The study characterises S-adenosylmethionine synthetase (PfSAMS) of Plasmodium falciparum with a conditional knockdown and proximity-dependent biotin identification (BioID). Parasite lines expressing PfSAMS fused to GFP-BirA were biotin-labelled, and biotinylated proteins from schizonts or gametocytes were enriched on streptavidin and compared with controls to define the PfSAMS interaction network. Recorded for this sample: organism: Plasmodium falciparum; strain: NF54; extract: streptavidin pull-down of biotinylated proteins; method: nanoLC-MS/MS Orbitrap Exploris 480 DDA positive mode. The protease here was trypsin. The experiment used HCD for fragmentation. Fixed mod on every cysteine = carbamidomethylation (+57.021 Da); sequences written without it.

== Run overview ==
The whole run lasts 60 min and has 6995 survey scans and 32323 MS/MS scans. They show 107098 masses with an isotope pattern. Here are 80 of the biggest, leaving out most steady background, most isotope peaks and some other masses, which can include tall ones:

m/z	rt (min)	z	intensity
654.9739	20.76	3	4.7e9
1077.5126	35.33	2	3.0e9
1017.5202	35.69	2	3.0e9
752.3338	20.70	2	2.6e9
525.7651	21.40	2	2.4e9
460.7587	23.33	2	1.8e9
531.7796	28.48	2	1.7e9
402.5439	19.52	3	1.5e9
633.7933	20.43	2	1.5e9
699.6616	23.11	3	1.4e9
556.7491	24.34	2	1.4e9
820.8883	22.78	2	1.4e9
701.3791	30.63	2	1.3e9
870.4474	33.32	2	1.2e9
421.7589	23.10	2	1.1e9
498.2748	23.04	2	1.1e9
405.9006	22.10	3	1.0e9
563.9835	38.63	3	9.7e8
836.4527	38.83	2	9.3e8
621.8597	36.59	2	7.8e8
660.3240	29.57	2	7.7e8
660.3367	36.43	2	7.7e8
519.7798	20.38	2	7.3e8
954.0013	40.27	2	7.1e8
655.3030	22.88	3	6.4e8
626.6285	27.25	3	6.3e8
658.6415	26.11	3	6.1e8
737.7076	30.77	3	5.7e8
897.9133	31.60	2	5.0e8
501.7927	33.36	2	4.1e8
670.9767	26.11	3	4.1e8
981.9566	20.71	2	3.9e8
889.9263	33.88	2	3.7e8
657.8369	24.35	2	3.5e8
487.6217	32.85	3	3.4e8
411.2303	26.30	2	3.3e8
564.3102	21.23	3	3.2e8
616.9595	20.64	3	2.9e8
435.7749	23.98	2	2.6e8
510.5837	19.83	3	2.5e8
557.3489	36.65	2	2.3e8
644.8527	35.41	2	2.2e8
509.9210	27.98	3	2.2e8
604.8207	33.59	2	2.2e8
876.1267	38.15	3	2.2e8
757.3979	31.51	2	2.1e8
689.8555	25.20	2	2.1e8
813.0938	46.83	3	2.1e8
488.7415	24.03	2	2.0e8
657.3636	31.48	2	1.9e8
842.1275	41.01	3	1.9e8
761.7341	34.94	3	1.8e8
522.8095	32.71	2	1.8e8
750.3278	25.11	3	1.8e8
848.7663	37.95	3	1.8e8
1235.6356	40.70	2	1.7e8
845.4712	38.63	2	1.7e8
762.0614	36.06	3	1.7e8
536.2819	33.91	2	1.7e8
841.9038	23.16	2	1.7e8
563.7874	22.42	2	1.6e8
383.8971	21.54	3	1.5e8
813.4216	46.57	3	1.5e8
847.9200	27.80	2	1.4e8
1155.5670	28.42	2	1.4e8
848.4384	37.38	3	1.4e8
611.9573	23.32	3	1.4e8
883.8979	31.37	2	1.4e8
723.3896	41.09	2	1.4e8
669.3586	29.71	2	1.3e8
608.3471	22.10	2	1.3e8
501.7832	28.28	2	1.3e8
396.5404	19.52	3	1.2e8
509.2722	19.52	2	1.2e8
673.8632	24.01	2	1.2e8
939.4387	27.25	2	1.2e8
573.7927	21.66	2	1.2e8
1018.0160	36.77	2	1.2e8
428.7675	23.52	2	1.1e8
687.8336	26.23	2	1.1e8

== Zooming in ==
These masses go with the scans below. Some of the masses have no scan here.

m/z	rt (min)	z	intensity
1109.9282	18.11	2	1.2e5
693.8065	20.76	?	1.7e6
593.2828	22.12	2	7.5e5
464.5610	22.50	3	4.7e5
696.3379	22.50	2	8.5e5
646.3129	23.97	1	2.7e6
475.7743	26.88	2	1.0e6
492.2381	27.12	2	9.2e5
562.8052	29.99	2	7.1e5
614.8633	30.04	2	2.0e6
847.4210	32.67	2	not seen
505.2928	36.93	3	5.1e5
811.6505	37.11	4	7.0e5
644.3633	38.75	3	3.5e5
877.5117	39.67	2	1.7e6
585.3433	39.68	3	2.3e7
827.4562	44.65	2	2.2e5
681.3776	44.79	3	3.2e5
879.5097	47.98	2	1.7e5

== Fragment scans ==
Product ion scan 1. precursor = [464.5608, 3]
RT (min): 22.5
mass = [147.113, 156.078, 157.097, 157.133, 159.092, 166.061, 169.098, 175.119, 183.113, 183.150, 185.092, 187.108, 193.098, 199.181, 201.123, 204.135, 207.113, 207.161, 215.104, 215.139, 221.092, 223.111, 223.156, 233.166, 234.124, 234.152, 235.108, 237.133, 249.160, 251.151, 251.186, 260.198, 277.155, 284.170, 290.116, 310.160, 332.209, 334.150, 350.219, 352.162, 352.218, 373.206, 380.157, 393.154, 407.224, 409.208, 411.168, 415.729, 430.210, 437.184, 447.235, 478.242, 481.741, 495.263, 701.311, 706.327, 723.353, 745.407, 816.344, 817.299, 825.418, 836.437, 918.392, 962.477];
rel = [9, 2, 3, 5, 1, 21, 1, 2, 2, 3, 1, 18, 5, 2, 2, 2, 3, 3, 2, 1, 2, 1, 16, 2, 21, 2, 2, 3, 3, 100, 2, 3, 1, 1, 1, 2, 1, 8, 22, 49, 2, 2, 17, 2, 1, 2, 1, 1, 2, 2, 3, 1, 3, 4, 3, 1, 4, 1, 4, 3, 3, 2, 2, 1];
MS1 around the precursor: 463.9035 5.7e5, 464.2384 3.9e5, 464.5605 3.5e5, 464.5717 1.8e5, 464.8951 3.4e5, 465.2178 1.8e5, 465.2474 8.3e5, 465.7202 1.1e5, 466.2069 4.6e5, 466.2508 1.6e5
Ion assignments:
m/z 147.113: y1
m/z 187.108: a2
m/z 215.104: b2
m/z 260.198: y2
m/z 481.741: y7²⁺
m/z 825.418: y6
m/z 962.477: y7
Shortlist:
* DVNTHYCEIIK	fairly high

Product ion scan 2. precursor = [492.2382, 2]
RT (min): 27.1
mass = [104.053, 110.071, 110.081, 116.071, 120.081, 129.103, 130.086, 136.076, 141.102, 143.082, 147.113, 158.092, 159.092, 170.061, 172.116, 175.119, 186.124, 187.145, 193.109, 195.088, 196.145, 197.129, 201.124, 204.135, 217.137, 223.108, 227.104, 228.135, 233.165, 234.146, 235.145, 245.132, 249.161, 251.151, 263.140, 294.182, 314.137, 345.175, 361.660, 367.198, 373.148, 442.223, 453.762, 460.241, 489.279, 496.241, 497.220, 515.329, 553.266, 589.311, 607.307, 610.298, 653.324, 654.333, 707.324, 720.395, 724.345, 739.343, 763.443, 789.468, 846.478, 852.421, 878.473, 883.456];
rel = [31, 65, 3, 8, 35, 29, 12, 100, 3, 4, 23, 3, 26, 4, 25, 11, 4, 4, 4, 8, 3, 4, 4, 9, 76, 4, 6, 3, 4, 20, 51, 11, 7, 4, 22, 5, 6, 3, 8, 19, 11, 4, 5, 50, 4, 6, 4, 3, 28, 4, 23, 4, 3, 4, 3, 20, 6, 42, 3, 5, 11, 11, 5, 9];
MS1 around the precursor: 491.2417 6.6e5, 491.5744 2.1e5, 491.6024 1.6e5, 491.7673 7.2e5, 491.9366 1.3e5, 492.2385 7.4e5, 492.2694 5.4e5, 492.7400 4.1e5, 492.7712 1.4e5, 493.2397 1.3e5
Ion assignments:
m/z 104.053: immonium M
m/z 129.103: y1-H2O
m/z 130.086: y1-NH3
m/z 136.076: immonium Y
m/z 147.113: y1
m/z 159.092: immonium W
m/z 186.124: y2-H2O
m/z 204.135: y2
m/z 217.137: a2
m/z 245.132: b2
m/z 361.660: y6-NH3²⁺
m/z 367.198: y3
m/z 373.148: WGE internal
m/z 496.241: y4
m/z 553.266: y5
m/z 739.343: y6
m/z 852.421: y7
Shortlist:
* MLWGEYGK	high

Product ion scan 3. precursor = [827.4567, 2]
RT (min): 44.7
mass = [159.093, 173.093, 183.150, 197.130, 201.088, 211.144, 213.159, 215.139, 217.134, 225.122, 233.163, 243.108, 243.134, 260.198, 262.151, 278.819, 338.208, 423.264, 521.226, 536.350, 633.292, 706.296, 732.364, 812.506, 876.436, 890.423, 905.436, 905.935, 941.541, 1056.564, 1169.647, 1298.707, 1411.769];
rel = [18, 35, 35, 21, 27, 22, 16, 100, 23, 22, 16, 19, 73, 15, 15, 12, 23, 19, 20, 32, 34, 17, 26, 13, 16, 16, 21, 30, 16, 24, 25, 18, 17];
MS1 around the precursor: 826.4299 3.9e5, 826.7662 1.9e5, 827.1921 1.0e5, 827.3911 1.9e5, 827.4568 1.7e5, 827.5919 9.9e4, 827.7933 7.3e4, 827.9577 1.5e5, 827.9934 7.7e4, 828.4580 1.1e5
Ion assignments:
m/z 215.139: a2
m/z 225.122: b2-H2O
m/z 243.134: b2
m/z 260.198: y2
m/z 338.208: b3-H2O
m/z 423.264: y3
m/z 521.226: LDEY internal
m/z 536.350: y4
m/z 812.506: y6
m/z 941.541: y7
m/z 1056.564: y8
m/z 1169.647: y9
m/z 1298.707: y10
m/z 1411.769: y11
Shortlist:
* EILELDEYILYLK	high

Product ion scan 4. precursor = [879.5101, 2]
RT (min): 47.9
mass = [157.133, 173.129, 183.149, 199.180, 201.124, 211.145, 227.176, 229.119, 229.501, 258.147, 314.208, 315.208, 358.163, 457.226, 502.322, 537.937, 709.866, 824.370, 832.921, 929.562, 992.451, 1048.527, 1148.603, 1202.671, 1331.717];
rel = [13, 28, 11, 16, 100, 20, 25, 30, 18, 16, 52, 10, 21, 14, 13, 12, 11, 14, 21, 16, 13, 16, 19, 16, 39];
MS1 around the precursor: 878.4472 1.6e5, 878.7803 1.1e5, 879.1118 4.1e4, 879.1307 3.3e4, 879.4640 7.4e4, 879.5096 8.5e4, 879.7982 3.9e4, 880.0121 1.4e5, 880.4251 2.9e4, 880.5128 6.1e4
Ion assignments:
m/z 173.129: a2
m/z 199.180: LL-CO internal
m/z 201.124: b2
m/z 227.176: LL internal
m/z 258.147: y2-H2O
m/z 314.208: b3
m/z 502.322: y4
m/z 929.562: y8
m/z 1202.671: y10
m/z 1331.717: y11
Shortlist:
* SLLIECISNIILLEK	fairly high

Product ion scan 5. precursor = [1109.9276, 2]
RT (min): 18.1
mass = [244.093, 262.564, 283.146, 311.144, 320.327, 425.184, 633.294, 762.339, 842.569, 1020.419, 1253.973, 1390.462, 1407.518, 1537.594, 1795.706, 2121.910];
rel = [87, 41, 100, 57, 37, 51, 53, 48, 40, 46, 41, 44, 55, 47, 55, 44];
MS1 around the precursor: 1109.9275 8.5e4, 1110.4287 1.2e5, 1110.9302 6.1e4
Ion assignments:
m/z 244.093: NE internal
m/z 283.146: a2
m/z 311.144: b2
m/z 425.184: b3
m/z 633.294: y5
m/z 762.339: y6
m/z 1020.419: y8
m/z 1407.518: y11
Shortlist:
* FYNEEEEEEEEENENEK	fairly high

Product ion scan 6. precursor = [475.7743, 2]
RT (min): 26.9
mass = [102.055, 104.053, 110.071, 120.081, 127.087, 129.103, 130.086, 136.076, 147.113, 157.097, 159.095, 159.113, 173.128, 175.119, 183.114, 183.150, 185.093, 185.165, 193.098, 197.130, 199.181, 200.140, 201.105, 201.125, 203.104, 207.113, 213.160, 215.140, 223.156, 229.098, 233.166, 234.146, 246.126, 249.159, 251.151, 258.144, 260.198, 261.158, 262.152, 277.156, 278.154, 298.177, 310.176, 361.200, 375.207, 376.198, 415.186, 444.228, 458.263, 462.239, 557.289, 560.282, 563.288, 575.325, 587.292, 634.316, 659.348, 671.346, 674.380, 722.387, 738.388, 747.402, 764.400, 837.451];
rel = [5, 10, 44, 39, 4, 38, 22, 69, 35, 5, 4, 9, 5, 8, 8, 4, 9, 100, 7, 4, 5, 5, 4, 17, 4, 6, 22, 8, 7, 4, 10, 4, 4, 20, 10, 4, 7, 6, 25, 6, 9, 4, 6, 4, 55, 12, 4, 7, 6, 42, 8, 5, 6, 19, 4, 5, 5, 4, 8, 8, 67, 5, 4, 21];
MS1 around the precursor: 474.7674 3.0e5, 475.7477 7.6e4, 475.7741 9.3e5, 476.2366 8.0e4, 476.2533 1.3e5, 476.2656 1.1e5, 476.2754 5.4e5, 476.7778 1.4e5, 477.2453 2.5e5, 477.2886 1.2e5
Ion assignments:
m/z 104.053: immonium M
m/z 129.103: y1-H2O
m/z 130.086: y1-NH3
m/z 136.076: immonium Y
m/z 147.113: y1
m/z 157.097: SP-CO internal
m/z 173.128: IS-CO internal
m/z 183.114: IS-H2O internal
m/z 185.093: SP internal
m/z 185.165: a2
m/z 201.125: IS internal
m/z 213.160: b2
m/z 249.159: YI-CO internal
m/z 277.156: YI internal
m/z 278.154: y2
m/z 298.177: ISP internal
m/z 375.207: y3
m/z 444.228: y4-H2O
m/z 462.239: y4
m/z 575.325: y5
m/z 738.388: y6
m/z 837.451: y7
Shortlist:
* IVYISPMK	high

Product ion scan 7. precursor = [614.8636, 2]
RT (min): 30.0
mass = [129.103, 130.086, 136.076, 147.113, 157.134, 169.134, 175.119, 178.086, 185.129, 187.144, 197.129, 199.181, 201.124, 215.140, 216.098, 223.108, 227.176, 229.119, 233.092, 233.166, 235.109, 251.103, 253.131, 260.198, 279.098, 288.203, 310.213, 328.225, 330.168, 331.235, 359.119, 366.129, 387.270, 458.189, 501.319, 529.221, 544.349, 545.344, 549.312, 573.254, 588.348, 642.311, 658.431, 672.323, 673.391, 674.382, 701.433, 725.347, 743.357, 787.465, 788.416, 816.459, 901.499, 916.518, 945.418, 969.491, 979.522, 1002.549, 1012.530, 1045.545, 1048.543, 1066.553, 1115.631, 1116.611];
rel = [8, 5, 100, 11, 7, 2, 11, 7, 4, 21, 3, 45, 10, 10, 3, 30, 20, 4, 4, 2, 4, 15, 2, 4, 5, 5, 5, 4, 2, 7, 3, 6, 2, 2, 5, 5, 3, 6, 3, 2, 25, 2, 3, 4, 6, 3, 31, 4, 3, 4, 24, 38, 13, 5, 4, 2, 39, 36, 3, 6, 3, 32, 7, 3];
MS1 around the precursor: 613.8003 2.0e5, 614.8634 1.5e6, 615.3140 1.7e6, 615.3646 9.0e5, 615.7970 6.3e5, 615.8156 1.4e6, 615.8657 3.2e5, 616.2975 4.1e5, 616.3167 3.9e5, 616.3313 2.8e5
Ion assignments:
m/z 129.103: y1-H2O
m/z 130.086: y1-NH3
m/z 147.113: y1
m/z 199.181: a2
m/z 227.176: b2
m/z 260.198: y2
m/z 310.213: b3-H2O
m/z 328.225: b3
m/z 330.168: TID internal
m/z 331.235: y3
m/z 359.119: DEN internal
m/z 458.189: DENV internal
m/z 544.349: y5
m/z 549.312: y10-H2O²⁺
m/z 673.391: y6
m/z 788.416: y7
m/z 901.499: y8
m/z 1002.549: y9
m/z 1115.631: y10
Shortlist:
* ILTIDENVAIK	high

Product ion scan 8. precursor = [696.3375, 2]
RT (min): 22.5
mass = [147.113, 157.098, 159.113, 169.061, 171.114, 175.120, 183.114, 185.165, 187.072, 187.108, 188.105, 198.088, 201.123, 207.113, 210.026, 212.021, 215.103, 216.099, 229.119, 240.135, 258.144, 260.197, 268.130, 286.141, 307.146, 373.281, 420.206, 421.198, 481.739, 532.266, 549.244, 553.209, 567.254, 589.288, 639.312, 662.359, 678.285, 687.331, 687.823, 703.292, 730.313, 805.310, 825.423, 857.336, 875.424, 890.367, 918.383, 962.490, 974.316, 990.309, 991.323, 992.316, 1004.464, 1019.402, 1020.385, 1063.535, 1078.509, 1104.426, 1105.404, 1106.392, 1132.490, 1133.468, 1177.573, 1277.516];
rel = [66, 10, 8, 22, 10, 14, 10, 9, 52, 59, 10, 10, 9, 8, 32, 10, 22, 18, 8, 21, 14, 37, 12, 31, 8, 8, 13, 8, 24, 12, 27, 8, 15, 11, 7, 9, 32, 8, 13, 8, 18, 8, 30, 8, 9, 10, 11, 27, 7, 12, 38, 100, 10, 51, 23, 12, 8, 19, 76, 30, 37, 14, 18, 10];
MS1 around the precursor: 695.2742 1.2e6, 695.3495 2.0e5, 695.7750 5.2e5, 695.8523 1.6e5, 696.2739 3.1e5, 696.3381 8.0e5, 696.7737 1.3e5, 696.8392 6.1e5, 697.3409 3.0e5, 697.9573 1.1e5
The same neutral mass as scan 1, at another charge and at about the same time. The peaks in common include scan 1's b2, y1, y2, y6, y7 and y7²⁺.
Ion assignments:
m/z 147.113: y1
m/z 187.108: a2
m/z 215.103: b2
m/z 260.197: y2
m/z 373.281: y3
m/z 481.739: y7²⁺
m/z 532.266: y8²⁺
m/z 549.244: b5-H2O
m/z 567.254: b5
m/z 589.288: y9²⁺
m/z 662.359: y5
m/z 687.331: precursor-H2O²⁺
m/z 687.823: precursor-NH3²⁺
m/z 730.313: b6
m/z 825.423: y6
m/z 962.490: y7
m/z 1019.402: b8
m/z 1063.535: y8
m/z 1132.490: b9
m/z 1177.573: y9
Shortlist:
* DVNTHYCEIIK	high

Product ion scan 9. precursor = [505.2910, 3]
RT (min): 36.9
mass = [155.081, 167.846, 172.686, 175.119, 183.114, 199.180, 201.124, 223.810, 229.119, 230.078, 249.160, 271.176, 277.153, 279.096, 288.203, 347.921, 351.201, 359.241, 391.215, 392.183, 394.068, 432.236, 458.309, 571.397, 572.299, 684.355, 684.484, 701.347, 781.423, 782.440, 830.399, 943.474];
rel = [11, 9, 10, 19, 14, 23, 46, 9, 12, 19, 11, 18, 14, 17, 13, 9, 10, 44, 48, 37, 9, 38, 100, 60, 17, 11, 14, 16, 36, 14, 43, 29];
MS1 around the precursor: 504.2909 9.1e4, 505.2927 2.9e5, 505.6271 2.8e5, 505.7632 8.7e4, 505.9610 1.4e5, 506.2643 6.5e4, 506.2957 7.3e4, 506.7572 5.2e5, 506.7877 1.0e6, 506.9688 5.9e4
Ion assignments:
m/z 175.119: y1
m/z 183.114: SL-H2O internal
m/z 201.124: SL internal
m/z 271.176: y2-NH3
m/z 288.203: y2
m/z 359.241: y3
m/z 458.309: y4
m/z 571.397: y5
m/z 572.299: b5
m/z 684.484: y6
m/z 701.347: b6
m/z 943.474: b8
Shortlist:
* KQDSLEELIVAIR	high

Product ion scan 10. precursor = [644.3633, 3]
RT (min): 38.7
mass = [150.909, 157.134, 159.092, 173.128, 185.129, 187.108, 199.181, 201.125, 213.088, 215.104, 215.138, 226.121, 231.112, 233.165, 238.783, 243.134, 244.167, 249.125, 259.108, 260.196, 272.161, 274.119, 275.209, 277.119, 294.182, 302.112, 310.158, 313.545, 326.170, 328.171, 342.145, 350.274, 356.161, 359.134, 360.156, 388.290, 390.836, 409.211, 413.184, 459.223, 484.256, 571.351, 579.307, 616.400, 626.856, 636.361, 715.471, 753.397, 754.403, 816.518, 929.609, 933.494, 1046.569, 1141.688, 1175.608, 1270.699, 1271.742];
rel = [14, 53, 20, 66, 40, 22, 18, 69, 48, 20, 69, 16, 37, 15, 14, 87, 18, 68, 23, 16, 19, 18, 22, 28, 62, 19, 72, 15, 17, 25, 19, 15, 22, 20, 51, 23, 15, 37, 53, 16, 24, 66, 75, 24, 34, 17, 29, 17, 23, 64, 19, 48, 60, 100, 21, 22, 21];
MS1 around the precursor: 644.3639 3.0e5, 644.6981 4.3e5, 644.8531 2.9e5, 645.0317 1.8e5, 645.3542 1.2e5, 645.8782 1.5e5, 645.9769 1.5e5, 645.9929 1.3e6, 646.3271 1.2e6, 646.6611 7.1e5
Ion assignments:
m/z 249.125: a2
m/z 259.108: b2-H2O
m/z 272.161: TVA internal
m/z 275.209: y2
m/z 277.119: b2
m/z 326.170: PDI internal
m/z 360.156: b3-H2O
m/z 388.290: y3
m/z 459.223: b4-H2O
m/z 571.351: y10²⁺
m/z 616.400: y5
m/z 626.856: y11-H2O²⁺
m/z 715.471: y6
m/z 816.518: y7
m/z 929.609: y8
m/z 1141.688: y10
Shortlist:
* EFTVAIEPDITVLDLKK	high

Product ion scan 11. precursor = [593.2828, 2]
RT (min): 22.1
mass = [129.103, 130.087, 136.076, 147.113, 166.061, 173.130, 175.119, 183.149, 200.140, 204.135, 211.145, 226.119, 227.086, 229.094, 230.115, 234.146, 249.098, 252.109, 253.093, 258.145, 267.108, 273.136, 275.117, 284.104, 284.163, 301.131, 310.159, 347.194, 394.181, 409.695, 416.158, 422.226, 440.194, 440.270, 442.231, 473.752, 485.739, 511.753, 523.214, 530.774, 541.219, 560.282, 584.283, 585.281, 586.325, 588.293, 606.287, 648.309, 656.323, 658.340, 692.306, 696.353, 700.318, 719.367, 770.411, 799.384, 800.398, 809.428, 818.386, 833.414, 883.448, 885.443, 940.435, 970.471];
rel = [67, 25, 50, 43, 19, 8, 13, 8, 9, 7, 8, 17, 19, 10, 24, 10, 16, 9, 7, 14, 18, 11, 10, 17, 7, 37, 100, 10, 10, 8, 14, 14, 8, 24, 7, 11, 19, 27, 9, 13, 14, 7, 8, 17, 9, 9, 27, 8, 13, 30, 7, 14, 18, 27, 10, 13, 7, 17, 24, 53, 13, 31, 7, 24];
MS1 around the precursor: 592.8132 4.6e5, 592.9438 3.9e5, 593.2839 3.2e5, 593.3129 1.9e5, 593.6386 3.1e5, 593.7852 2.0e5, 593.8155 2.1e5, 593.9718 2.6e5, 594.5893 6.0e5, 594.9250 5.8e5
Ion assignments:
m/z 129.103: y1-H2O
m/z 130.087: y1-NH3
m/z 136.076: immonium Y
m/z 147.113: y1
m/z 258.145: y2-H2O
m/z 273.136: a2
m/z 301.131: b2
m/z 347.194: y3
m/z 416.158: b3
m/z 511.753: y8²⁺
m/z 584.283: precursor-H2O²⁺
m/z 692.306: b5
m/z 770.411: y6
m/z 885.443: y7
Shortlist:
* YHDIYFAEK	high

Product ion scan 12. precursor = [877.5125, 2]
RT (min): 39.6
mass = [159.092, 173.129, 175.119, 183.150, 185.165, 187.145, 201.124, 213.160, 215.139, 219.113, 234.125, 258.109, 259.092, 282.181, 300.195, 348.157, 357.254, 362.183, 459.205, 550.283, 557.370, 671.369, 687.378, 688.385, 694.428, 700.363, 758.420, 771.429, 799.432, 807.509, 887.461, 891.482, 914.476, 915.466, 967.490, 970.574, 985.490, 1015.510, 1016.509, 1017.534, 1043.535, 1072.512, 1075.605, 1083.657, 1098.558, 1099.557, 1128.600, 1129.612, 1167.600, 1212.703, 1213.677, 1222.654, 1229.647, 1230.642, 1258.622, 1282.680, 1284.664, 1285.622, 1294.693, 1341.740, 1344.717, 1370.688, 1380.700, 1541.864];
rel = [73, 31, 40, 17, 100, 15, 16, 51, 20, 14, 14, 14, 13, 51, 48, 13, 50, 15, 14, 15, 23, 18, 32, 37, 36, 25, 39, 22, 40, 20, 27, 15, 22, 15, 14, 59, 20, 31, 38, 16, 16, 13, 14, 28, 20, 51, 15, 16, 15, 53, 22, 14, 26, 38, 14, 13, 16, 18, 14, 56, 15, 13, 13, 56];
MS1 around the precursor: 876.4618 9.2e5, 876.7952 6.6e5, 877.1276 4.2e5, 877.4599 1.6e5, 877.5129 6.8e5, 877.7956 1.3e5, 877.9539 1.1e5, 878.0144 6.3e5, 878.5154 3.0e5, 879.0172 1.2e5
Ion assignments:
m/z 185.165: a2
m/z 213.160: b2
m/z 282.181: b3-H2O
m/z 300.195: b3
m/z 357.254: y3
m/z 557.370: y5
m/z 671.369: b6
m/z 694.428: y6
m/z 771.429: y13²⁺
m/z 807.509: y7
m/z 970.574: y8
m/z 1083.657: y9
m/z 1212.703: y10
m/z 1284.664: b11
m/z 1341.740: y11
m/z 1541.864: y13
Shortlist:
* IVSIEEIYLHSLPIK	high
Probably mixed in: RVEESVVNQGWITLQEAGINLDR, 3+, precursor 876.13. Ions: y1 175.119, y6 687.378, b6 700.363, y7 758.420, b7 799.432, y8 887.461, b10 1098.558, y10 1128.600, y11 1229.647

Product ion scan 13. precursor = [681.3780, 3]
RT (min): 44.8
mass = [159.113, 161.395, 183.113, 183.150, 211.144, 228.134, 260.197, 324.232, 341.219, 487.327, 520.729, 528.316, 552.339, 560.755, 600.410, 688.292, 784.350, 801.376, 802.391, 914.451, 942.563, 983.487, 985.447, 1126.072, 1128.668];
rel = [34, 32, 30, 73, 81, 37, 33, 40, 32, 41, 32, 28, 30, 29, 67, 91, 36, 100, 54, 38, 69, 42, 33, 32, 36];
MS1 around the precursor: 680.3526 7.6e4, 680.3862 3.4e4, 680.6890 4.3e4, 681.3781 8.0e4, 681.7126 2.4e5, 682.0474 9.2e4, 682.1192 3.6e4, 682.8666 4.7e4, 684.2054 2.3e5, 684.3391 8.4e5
Ion assignments:
m/z 228.134: IN internal
m/z 260.197: y2
m/z 341.219: LIN internal
m/z 487.327: y4
m/z 600.410: y5
m/z 688.292: b6
m/z 784.350: b7-NH3
m/z 801.376: b7
m/z 914.451: b8
m/z 942.563: y8
m/z 983.487: b9-H2O
m/z 1128.668: y10
Shortlist:
* KNDNTDILSVNDLINLIK	fairly high

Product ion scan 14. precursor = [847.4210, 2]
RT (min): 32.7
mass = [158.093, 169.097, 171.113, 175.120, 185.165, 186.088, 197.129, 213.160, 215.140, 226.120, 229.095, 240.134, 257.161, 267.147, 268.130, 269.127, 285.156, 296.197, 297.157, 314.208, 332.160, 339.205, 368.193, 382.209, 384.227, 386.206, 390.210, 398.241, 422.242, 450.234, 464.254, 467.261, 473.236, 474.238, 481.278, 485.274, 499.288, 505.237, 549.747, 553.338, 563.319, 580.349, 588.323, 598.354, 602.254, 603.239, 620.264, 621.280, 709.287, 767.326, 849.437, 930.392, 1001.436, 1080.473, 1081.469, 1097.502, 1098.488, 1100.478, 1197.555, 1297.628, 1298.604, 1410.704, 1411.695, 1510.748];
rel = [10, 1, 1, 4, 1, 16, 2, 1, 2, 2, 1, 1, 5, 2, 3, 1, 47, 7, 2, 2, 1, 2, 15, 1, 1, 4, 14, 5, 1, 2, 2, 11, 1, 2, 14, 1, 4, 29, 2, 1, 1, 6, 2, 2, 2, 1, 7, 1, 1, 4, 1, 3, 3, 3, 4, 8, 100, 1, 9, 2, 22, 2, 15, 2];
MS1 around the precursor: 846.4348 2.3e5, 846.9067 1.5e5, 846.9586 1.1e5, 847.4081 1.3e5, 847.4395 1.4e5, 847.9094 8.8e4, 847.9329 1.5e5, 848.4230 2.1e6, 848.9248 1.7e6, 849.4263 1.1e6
Ion assignments: none
Shortlist: unidentified

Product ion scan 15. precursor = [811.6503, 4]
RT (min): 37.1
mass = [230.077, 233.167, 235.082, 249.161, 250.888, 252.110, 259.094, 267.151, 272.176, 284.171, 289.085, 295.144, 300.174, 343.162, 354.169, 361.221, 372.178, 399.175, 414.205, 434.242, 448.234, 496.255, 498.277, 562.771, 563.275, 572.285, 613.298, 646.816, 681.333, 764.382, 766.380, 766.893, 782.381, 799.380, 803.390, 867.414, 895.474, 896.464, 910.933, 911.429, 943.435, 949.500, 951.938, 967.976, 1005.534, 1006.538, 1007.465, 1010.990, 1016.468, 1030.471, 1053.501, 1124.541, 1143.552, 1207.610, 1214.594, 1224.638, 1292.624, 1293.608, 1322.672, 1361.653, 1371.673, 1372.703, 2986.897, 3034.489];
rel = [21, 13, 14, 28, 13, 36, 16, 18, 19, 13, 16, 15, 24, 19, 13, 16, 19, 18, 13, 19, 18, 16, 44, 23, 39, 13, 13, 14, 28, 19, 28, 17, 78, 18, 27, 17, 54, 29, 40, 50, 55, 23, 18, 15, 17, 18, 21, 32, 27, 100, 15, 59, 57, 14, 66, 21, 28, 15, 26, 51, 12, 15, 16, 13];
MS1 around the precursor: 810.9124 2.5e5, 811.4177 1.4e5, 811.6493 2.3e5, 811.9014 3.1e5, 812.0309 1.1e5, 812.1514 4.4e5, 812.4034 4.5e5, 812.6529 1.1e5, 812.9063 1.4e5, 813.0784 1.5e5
Ion assignments:
m/z 230.077: ND internal
m/z 343.162: IND internal
m/z 361.221: y3
m/z 448.234: b9²⁺
m/z 496.255: b5
m/z 498.277: y4
m/z 562.771: b11²⁺
m/z 563.275: y10-H2O²⁺
m/z 572.285: y10²⁺
m/z 613.298: y5
m/z 646.816: b13-H2O²⁺
m/z 681.333: y12²⁺
m/z 764.382: b8-H2O
m/z 766.380: y14²⁺
m/z 782.381: b8
m/z 799.380: y6
m/z 867.414: y16²⁺
m/z 895.474: b9
m/z 910.933: y17²⁺
m/z 911.429: y17²⁺+i
m/z 943.435: y8
m/z 1010.990: y19²⁺
m/z 1030.471: y9
m/z 1124.541: b11
m/z 1143.552: y10
m/z 1214.594: y11
m/z 1292.624: b13-H2O
m/z 1293.608: b13-NH3
m/z 1361.653: y12
Shortlist:
* SLTGHSQAINDVSISSDGLFALSGSWDHSVR	high

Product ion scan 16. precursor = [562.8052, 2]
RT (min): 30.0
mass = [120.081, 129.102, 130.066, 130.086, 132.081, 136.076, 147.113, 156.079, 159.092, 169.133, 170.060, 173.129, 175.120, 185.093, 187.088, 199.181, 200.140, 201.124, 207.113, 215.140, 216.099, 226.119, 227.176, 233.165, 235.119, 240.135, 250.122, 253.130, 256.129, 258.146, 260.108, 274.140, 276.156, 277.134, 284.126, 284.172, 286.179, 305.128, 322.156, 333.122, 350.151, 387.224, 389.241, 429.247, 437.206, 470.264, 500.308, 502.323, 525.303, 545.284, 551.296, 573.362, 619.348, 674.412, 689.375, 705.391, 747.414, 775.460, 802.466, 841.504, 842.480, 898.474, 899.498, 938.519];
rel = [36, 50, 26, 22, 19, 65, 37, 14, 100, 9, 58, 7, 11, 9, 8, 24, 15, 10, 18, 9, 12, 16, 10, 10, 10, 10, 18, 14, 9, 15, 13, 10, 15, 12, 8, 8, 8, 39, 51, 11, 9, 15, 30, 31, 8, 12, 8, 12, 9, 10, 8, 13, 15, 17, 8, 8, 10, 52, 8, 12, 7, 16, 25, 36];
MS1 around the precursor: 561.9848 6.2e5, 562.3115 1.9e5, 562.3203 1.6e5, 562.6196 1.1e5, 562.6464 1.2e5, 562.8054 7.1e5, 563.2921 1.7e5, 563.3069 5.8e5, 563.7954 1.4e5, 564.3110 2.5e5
Ion assignments:
m/z 129.102: y1-H2O
m/z 130.086: y1-NH3
m/z 136.076: immonium Y
m/z 147.113: y1
m/z 159.092: immonium W
m/z 256.129: TTA-H2O internal
m/z 258.146: y2-H2O
m/z 274.140: TTA internal
m/z 276.156: y2
m/z 286.179: TAI internal
m/z 322.156: a2
m/z 350.151: b2
m/z 387.224: TTAI internal
m/z 389.241: y3
m/z 437.206: YTTA internal
m/z 502.323: y4
m/z 573.362: y5
m/z 674.412: y6
m/z 775.460: y7
m/z 938.519: y8
Shortlist:
* WYTTAILEK	high

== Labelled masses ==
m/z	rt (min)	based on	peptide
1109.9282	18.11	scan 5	FYNEEEEEEEEENENEK
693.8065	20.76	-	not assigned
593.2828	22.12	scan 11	YHDIYFAEK
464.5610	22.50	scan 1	DVNTHYCEIIK
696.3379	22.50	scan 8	DVNTHYCEIIK
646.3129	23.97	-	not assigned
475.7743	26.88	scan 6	IVYISPMK
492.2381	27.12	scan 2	MLWGEYGK
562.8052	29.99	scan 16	WYTTAILEK
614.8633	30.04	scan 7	ILTIDENVAIK
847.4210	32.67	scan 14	not assigned
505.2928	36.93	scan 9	KQDSLEELIVAIR
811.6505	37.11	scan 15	SLTGHSQAINDVSISSDGLFALSGSWDHSVR
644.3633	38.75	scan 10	EFTVAIEPDITVLDLKK
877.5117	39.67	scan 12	IVSIEEIYLHSLPIK
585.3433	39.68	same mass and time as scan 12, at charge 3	IVSIEEIYLHSLPIK
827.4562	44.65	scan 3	EILELDEYILYLK
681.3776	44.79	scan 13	KNDNTDILSVNDLINLIK
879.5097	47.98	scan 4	SLLIECISNIILLEK